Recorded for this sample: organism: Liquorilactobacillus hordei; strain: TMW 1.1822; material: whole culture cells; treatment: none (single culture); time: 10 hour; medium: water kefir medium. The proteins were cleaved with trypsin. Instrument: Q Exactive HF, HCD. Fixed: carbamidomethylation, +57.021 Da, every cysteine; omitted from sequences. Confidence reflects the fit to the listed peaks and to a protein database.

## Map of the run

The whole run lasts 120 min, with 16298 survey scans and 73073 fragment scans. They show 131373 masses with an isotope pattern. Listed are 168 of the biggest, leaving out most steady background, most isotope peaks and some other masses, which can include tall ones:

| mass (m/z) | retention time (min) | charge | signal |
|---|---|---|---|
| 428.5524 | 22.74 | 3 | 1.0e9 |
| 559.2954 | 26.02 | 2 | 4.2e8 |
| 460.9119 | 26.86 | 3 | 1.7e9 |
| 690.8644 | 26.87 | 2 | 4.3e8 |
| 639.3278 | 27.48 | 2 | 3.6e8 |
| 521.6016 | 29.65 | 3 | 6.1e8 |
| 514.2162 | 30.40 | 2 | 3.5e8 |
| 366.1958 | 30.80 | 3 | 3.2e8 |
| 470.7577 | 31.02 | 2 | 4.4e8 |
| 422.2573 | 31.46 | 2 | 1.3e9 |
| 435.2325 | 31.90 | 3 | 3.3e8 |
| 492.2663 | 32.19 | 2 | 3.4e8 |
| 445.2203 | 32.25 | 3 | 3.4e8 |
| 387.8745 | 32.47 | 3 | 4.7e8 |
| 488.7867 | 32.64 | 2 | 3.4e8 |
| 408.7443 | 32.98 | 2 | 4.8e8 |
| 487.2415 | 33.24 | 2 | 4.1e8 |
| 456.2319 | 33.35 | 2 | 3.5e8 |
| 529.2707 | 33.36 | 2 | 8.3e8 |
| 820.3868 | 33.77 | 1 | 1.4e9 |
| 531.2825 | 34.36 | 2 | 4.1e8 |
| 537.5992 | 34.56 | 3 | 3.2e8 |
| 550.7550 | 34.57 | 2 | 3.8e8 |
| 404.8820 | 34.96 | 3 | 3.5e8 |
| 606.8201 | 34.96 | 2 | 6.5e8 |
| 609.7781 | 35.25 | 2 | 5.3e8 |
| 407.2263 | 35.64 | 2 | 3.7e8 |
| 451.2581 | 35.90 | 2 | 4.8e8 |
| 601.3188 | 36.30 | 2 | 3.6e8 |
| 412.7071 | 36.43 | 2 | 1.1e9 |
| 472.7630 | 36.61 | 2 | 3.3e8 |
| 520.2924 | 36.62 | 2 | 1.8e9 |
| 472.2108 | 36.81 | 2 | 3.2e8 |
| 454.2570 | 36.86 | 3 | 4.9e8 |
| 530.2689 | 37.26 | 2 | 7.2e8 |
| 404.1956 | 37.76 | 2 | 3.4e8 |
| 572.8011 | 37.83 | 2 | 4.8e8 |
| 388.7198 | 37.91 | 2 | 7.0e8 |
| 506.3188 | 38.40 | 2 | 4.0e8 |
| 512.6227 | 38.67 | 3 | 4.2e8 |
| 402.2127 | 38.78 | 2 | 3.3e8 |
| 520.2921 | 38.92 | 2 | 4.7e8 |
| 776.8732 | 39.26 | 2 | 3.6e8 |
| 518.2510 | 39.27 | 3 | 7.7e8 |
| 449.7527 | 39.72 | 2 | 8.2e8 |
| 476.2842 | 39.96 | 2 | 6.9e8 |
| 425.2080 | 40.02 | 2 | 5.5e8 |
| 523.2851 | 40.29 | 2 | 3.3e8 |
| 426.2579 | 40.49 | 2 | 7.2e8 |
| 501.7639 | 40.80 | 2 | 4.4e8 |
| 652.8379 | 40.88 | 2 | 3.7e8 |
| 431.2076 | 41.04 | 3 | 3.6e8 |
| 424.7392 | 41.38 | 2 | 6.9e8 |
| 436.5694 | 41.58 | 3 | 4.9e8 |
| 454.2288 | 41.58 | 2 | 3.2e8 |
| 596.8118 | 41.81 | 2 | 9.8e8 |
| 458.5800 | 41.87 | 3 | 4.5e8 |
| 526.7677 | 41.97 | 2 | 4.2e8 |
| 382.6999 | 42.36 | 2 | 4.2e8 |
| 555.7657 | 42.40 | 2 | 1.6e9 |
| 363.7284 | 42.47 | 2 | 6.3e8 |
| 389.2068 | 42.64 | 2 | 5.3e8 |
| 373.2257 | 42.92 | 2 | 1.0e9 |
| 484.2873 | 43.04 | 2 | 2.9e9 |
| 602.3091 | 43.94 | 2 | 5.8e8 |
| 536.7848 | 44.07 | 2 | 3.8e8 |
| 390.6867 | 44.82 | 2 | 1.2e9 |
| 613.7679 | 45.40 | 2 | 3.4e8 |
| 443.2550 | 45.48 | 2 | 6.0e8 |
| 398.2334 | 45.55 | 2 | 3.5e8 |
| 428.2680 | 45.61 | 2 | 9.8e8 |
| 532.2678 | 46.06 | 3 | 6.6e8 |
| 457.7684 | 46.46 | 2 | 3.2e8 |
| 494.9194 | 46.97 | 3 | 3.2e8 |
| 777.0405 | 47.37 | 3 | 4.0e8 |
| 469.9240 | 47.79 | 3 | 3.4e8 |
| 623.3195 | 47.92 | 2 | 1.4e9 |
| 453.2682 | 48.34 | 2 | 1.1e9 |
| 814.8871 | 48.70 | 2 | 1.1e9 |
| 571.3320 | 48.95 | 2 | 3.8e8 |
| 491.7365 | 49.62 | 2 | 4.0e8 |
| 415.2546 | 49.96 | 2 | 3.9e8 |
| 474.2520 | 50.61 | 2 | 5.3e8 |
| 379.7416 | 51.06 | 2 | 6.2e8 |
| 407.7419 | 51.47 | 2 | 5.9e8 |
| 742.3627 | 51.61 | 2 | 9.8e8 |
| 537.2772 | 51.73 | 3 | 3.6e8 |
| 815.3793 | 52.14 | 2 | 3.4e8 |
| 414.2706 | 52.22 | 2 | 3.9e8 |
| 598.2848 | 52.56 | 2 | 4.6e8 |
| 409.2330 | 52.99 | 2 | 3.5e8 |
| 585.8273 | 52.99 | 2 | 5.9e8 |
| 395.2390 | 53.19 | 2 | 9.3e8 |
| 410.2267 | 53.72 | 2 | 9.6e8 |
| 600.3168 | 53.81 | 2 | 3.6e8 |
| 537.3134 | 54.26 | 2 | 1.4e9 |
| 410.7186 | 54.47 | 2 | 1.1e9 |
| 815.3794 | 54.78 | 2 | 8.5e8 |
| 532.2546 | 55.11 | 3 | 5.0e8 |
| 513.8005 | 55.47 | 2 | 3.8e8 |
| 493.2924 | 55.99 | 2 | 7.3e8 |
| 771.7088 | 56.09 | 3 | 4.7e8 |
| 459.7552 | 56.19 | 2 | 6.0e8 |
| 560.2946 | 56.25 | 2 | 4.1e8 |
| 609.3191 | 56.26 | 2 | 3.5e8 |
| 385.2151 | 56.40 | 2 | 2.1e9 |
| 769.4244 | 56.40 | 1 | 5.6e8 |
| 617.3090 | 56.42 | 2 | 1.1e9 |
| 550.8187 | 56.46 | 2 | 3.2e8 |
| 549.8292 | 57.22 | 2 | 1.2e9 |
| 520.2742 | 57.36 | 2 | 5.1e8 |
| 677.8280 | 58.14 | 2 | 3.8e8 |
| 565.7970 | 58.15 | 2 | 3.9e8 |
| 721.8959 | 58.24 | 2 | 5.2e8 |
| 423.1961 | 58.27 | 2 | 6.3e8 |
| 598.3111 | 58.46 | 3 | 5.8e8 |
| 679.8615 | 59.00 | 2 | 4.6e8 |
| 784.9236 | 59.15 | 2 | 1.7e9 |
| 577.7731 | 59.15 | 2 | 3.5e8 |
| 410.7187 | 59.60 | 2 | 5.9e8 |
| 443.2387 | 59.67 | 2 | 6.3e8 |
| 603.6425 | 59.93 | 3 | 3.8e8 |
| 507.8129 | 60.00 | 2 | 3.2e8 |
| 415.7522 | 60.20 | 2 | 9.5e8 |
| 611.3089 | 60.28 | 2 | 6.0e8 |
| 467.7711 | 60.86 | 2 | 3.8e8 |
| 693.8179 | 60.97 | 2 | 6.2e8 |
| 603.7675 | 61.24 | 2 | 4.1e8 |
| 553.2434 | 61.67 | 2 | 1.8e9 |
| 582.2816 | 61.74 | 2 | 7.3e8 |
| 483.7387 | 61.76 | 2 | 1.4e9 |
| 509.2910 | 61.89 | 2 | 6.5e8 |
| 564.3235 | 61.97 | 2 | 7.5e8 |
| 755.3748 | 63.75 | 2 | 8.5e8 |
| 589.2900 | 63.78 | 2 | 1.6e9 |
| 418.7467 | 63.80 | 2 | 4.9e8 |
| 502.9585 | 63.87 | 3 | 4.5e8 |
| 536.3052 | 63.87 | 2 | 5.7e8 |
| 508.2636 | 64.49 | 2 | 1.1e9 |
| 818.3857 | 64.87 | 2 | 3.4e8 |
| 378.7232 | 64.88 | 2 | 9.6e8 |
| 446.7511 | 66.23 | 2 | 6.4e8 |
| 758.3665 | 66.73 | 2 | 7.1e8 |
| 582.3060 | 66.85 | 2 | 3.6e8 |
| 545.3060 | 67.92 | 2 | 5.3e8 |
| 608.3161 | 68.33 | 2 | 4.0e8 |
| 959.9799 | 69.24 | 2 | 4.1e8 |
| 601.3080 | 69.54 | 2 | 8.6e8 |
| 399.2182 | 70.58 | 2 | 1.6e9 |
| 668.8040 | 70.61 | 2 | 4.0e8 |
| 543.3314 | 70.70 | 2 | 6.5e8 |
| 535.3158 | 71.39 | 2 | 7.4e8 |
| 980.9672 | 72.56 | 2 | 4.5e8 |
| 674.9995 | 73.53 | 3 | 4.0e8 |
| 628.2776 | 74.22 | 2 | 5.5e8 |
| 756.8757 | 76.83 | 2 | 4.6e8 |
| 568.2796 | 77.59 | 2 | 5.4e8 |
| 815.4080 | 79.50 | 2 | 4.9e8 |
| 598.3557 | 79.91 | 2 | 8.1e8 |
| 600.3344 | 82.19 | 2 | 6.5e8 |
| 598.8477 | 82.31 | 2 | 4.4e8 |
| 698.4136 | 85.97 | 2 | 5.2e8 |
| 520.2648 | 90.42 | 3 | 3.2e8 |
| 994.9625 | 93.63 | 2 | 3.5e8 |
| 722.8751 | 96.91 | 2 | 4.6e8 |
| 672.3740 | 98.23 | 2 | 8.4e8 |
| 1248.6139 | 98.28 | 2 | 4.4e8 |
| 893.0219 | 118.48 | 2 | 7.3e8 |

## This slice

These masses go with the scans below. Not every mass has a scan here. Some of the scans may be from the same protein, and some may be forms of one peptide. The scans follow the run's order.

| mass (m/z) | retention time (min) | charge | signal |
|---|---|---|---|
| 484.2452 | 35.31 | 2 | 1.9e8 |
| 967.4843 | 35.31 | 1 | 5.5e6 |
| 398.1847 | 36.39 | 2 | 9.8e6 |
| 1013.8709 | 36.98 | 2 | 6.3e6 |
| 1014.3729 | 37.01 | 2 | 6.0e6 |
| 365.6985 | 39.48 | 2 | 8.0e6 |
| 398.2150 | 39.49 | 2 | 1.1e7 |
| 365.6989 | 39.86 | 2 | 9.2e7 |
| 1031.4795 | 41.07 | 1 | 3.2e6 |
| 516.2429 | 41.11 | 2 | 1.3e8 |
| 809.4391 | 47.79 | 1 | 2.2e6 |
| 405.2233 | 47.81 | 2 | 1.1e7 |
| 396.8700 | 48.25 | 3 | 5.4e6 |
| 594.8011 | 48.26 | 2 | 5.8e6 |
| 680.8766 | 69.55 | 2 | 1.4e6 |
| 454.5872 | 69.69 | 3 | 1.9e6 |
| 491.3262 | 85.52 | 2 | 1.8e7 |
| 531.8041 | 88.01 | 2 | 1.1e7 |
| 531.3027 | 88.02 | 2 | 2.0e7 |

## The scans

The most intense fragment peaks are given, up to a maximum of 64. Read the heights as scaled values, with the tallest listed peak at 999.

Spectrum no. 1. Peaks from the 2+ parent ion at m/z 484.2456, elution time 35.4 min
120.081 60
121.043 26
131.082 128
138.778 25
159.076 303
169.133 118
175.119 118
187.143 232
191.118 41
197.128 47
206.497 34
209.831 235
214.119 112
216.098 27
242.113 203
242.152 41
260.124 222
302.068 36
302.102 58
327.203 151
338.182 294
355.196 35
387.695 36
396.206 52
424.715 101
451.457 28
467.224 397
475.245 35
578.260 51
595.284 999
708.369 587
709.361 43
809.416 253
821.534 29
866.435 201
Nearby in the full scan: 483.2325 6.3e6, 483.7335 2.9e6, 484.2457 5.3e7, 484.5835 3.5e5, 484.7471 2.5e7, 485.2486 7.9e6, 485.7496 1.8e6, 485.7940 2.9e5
Rank 1: TGTLQEYR (0.99)
Peak labels:
- a2, 131.082
- b2, 159.076
- y1, 175.119
- b3-H2O, 242.113
- int(LQ), 242.152
- b3, 260.124
- y2, 338.182
- b4-H2O, 355.196
- y6-H2O++, 396.206
- y7-H2O++, 424.715
- y3, 467.224
- precursor-H2O++, 475.245
- y4-NH3, 578.260
- y4, 595.284
- y5, 708.369
- y6, 809.416
- y7, 866.435

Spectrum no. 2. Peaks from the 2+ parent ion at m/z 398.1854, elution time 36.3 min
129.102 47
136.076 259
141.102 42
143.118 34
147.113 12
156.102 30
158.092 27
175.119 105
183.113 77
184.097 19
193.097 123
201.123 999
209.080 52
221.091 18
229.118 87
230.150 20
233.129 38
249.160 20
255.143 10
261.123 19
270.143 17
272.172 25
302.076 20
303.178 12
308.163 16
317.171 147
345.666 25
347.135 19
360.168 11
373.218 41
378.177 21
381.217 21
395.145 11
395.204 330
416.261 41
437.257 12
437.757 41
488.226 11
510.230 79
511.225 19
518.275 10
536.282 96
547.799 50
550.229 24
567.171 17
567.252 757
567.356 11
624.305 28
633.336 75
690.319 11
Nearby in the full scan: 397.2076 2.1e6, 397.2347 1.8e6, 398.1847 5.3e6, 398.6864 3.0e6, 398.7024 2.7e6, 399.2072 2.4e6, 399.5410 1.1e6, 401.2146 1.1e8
Rank 1: none found

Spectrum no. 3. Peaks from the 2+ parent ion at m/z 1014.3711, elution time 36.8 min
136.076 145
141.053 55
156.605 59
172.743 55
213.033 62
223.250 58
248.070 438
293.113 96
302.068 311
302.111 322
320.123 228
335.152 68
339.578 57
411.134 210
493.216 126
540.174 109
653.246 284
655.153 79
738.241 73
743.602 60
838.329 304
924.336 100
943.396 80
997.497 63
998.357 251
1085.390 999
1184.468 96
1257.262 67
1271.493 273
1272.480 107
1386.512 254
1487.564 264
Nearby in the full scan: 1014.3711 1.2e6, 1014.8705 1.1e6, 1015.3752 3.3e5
Rank 1: SCYETDSVSCGQCGTCR isolated at M+1 (0.99)
Peak labels:
- imm(Y), 136.076
- b2, 248.070
- int(YE), 293.113
- y2, 335.152
- b3, 411.134
- y4, 493.216
- b4, 540.174
- y5, 653.246
- b6-H2O, 738.241
- y7, 838.329
- b8-H2O, 924.336
- y8, 998.357
- y9, 1085.390
- y10, 1184.468
- y11, 1271.493
- y12, 1386.512
- y13, 1487.564

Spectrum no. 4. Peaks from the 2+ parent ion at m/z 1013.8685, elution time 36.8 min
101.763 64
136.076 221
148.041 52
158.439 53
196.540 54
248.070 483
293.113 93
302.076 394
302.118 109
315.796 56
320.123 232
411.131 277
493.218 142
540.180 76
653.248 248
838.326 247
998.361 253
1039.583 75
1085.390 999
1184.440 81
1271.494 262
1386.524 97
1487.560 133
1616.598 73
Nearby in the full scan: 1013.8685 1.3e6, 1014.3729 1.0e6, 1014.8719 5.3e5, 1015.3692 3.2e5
Rank 1: SCYETDSVSCGQCGTCR (0.99)
Peak labels:
- imm(Y), 136.076
- b2, 248.070
- int(YE), 293.113
- b3, 411.131
- y4, 493.218
- b4, 540.180
- y5, 653.248
- y7, 838.326
- y8, 998.361
- y9, 1085.390
- y10, 1184.440
- y11, 1271.494
- y12, 1386.524
- y13, 1487.560
- y14, 1616.598

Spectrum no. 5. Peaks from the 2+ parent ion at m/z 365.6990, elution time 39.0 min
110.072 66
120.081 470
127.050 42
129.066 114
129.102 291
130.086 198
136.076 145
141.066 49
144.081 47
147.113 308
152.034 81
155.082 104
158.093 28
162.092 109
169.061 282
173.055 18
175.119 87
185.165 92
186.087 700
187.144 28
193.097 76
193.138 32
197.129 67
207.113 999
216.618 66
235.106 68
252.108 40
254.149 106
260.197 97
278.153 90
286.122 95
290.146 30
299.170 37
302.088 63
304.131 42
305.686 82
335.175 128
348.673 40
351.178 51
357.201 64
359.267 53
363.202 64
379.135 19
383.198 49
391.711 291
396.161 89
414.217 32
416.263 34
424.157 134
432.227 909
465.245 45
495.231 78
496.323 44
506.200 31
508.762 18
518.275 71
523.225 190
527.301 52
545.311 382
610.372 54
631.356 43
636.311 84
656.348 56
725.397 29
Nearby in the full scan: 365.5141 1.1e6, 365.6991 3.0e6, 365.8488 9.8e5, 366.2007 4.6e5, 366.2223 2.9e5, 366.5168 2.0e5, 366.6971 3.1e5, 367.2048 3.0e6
Rank 1: GQIPGMK (0.99)
Peak labels:
- y1-H2O, 129.102
- y1-NH3, 130.086
- y1, 147.113
- a2, 158.093
- b2-NH3, 169.061
- b2, 186.087
- y4++, 216.618
- y2, 278.153
- int(PGM), 286.122
- b3, 299.170
- y3, 335.175
- y4-H2O, 414.217
- y4, 432.227
- y5, 545.311
- y6-NH3, 656.348

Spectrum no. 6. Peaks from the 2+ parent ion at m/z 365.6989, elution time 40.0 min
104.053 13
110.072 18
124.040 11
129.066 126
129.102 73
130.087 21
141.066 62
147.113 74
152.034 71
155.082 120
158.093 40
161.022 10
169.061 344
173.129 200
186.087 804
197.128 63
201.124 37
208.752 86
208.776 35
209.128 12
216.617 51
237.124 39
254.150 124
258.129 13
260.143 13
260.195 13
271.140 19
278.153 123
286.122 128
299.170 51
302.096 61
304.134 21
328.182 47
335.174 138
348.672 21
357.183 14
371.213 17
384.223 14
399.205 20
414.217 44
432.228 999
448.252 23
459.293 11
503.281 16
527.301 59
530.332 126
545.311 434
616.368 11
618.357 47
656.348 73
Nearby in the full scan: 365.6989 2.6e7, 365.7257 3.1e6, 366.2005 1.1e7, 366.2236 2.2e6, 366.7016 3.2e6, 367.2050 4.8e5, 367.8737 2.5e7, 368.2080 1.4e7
The same precursor as scan 5. Shared peaks include scan 5's b2, b3, y1, y2, y3, y4, y4++ and y5.
Rank 1: GQIPGMK (0.99)
Peak labels:
- imm(M), 104.053
- y1-H2O, 129.102
- y1-NH3, 130.087
- y1, 147.113
- int(PG), 155.082
- a2, 158.093
- b2-NH3, 169.061
- b2, 186.087
- y4++, 216.617
- y2-H2O, 260.143
- y2, 278.153
- int(PGM), 286.122
- b3, 299.170
- y3, 335.174
- precursor-NH3++, 357.183
- int(IPGM), 399.205
- y4-H2O, 414.217
- y4, 432.228
- y5, 545.311
- y6-NH3, 656.348

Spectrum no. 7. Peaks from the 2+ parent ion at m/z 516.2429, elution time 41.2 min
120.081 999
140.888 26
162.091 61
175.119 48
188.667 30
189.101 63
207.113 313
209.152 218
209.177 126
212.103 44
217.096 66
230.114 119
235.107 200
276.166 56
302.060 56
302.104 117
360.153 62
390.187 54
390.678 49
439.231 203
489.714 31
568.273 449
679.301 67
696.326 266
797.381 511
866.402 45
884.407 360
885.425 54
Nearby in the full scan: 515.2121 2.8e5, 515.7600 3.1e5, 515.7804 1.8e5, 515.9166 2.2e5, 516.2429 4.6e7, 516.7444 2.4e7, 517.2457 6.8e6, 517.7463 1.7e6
Rank 1: FSTQEYTR (0.99)
Peak labels:
- imm(F), 120.081
- y1, 175.119
- a2, 207.113
- int(TQ-H2O), 212.103
- b2-H2O, 217.096
- int(TQ), 230.114
- b2, 235.107
- y2, 276.166
- y6-H2O++, 390.187
- y6-NH3++, 390.678
- y3, 439.231
- y4, 568.273
- y5-NH3, 679.301
- y5, 696.326
- y6, 797.381
- y7-H2O, 866.402
- y7, 884.407

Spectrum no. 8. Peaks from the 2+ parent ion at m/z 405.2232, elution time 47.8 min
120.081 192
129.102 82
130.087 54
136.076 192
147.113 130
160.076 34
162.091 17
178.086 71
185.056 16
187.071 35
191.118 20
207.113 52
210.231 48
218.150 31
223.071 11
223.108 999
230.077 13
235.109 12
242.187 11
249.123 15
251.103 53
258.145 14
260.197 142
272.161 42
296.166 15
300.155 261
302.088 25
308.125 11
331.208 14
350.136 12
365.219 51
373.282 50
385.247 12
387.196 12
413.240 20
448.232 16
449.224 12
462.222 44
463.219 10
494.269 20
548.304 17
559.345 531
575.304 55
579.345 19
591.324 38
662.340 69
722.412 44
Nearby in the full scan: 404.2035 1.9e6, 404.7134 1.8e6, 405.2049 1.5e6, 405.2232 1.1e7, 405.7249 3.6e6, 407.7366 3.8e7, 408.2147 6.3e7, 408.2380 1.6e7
Rank 1: SYGEIIK (0.99)
Peak labels:
- y1-H2O, 129.102
- y1-NH3, 130.087
- imm(Y), 136.076
- y1, 147.113
- int(GE), 187.071
- a2, 223.108
- y2-H2O, 242.187
- b2, 251.103
- y2, 260.197
- int(GEI), 300.155
- b3, 308.125
- int(YGE), 350.136
- y3, 373.282
- int(GEII), 413.240
- int(YGEI), 463.219
- y5, 559.345
- y6, 722.412

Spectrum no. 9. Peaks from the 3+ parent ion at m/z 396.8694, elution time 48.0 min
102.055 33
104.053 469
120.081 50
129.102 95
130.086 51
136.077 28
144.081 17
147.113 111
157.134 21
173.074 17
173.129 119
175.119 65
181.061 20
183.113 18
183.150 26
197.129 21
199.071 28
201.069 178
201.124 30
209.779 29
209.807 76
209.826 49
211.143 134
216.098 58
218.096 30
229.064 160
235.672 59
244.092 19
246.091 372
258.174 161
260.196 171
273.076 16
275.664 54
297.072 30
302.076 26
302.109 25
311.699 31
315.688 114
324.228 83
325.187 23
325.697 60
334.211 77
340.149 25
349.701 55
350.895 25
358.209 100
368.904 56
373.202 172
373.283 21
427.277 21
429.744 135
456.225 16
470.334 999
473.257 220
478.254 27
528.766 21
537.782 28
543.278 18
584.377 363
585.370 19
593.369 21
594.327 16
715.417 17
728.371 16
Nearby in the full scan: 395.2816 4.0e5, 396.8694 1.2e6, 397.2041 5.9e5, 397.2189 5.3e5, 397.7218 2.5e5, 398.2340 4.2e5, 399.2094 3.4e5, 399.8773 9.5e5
Rank 1: NESLDDALRR (0.99)
Peak labels:
- imm(E), 102.055
- y1, 175.119
- a2, 216.098
- b2, 244.092
- y4++, 258.174
- y5++, 315.688
- y6++, 373.202
- y3-NH3, 427.277
- y7++, 429.744
- y8++, 473.257
- y9++, 537.782
- y6-NH3, 728.371

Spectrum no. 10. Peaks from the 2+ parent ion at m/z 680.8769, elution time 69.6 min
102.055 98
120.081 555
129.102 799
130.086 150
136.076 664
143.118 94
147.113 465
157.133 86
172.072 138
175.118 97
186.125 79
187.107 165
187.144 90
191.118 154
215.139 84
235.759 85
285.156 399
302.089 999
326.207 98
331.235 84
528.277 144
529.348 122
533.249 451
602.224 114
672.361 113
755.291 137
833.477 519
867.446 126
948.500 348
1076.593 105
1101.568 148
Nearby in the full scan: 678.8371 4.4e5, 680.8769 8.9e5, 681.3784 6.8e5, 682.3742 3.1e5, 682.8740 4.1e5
Rank 1: NGLKDPIEYAIK (0.99)
Peak labels:
- imm(E), 102.055
- y1-H2O, 129.102
- y1-NH3, 130.086
- imm(Y), 136.076
- y1, 147.113
- b2, 172.072
- b3, 285.156
- y3, 331.235
- b5, 528.277
- precursor-NH3++, 672.361
- y7, 833.477
- b8, 867.446
- y8, 948.500
- y9, 1076.593
- b10, 1101.568

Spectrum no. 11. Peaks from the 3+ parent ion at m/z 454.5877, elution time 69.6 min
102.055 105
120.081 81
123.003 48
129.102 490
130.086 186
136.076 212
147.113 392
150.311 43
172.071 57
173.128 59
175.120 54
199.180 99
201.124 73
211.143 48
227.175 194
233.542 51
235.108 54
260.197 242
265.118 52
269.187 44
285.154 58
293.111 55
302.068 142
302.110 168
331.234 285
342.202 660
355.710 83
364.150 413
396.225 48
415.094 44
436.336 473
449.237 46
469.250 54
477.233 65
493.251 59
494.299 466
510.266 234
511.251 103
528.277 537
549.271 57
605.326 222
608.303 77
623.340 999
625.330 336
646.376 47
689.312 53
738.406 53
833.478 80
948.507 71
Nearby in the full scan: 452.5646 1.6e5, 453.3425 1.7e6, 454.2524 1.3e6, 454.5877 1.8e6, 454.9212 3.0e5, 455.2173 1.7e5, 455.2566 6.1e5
Rank 1: NGLKDPIEYAIK isolated at M+1 (0.99)
Peak labels:
- imm(E), 102.055
- y1-H2O, 129.102
- y1-NH3, 130.086
- imm(Y), 136.076
- y1, 147.113
- b2, 172.071
- int(PI), 211.143
- int(YA), 235.108
- y2, 260.197
- int(EY-CO), 265.118
- b3, 285.154
- int(EY), 293.111
- y3, 331.234
- int(EYA), 364.150
- b4-NH3, 396.225
- int(IEYA), 477.233
- y4, 494.299
- b5-H2O, 510.266
- b5-NH3, 511.251
- b5, 528.277
- y5-H2O, 605.326
- b6-NH3, 608.303
- y5, 623.340
- b6, 625.330
- b7, 738.406
- y7, 833.478
- y8, 948.507

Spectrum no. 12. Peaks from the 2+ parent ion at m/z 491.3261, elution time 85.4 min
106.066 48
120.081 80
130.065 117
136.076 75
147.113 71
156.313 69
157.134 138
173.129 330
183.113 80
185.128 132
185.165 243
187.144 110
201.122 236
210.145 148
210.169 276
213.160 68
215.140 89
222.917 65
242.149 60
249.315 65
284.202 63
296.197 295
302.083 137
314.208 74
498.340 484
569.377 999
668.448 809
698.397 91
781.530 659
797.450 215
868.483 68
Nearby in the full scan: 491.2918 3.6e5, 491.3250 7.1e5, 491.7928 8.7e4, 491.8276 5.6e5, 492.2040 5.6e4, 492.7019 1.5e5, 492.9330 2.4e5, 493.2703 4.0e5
Rank 1: VTLVAPLIR (0.99)
Peak labels:
- a2, 173.129
- b2-H2O, 183.113
- int(LV-CO), 185.165
- int(TL-CO), 187.144
- b2, 201.122
- int(LV), 213.160
- int(TL), 215.140
- b3-H2O, 296.197
- b3, 314.208
- y4, 498.340
- y5, 569.377
- y6, 668.448
- y7, 781.530

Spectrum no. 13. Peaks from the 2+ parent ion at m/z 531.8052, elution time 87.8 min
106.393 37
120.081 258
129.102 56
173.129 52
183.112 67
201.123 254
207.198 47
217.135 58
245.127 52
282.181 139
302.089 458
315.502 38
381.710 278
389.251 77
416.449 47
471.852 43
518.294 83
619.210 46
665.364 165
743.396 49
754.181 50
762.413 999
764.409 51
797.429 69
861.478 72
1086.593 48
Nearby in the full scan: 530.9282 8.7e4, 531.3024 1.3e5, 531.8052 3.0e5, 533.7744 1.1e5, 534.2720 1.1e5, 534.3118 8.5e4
Rank 1: LSVPFELTR isolated at M+1 (0.99)
Peak labels:
- imm(F), 120.081
- a2, 173.129
- b2-H2O, 183.112
- b2, 201.123
- int(PF-CO), 217.135
- int(PF), 245.127
- b3-H2O, 282.181
- y6++, 381.710
- y3, 389.251
- y4, 518.294
- y5, 665.364
- y6, 762.413
- y7, 861.478

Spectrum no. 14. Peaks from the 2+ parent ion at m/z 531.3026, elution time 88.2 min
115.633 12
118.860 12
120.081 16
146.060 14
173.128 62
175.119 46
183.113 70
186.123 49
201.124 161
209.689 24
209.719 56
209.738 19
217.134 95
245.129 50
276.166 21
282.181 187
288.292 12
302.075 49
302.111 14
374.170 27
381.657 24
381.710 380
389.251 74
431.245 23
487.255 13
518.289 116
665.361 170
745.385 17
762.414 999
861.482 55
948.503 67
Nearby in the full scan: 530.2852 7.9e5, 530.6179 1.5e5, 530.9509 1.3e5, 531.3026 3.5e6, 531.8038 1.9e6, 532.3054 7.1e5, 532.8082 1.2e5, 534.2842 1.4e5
Rank 1: LSVPFELTR (0.99)
Peak labels:
- imm(F), 120.081
- a2, 173.128
- y1, 175.119
- b2-H2O, 183.113
- b2, 201.124
- int(PF-CO), 217.134
- int(PF), 245.129
- y2, 276.166
- b3-H2O, 282.181
- int(PFE), 374.170
- y6++, 381.710
- y3, 389.251
- y7++, 431.245
- int(PFEL), 487.255
- y4, 518.289
- y5, 665.361
- y6-NH3, 745.385
- y6, 762.414
- y7, 861.482

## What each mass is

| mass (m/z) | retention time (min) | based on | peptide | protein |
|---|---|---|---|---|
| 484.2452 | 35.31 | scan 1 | TGTLQEYR | rpsU |
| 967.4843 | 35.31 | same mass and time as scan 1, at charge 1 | TGTLQEYR | rpsU |
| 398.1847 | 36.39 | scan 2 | unknown | - |
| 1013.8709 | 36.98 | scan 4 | SCYETDSVSCGQCGTCR | queC |
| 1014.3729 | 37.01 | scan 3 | SCYETDSVSCGQCGTCR isolated at M+1 | queC |
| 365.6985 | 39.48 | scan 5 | GQIPGMK | rpsN |
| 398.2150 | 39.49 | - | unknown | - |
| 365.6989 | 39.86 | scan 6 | GQIPGMK | rpsN |
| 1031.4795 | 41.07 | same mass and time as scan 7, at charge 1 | FSTQEYTR | rpsN |
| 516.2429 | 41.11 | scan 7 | FSTQEYTR | rpsN |
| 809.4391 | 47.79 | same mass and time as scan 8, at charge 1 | SYGEIIK | queC |
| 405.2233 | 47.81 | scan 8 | SYGEIIK | queC |
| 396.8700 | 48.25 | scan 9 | NESLDDALRR | rpsU |
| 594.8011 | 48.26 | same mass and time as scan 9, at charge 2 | NESLDDALRR | rpsU |
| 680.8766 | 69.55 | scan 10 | NGLKDPIEYAIK | queC |
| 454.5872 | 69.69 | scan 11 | NGLKDPIEYAIK isolated at M+1 | queC |
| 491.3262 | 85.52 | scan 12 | VTLVAPLIR | queC |
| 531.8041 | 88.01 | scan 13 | LSVPFELTR isolated at M+1 | queC |
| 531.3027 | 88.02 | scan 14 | LSVPFELTR | queC |

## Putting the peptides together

- Scans 1 and 9: 2 peptides of Small ribosomal subunit protein bS21 (rpsU, A0A3Q8CXM0, Liquorilactobacillus hordei). These scans cover residues 9-18 and 26-33 of its 61 residues.
- Scans 3, 4, 8, 10, 11, 12, 13 and 14: 5 peptides of 7-cyano-7-deazaguanine synthase (queC, A0A3Q8CZ02, Liquorilactobacillus hordei). These scans cover residues 86-92, 163-171, 184-209 and 218-229 of its 235 residues.
- Scans 5, 6 and 7: 2 peptides of Small ribosomal subunit protein uS14 (rpsN, A0A3S6QN36, Liquorilactobacillus hordei). These scans cover residues 16-23 and 51-57 of its 61 residues.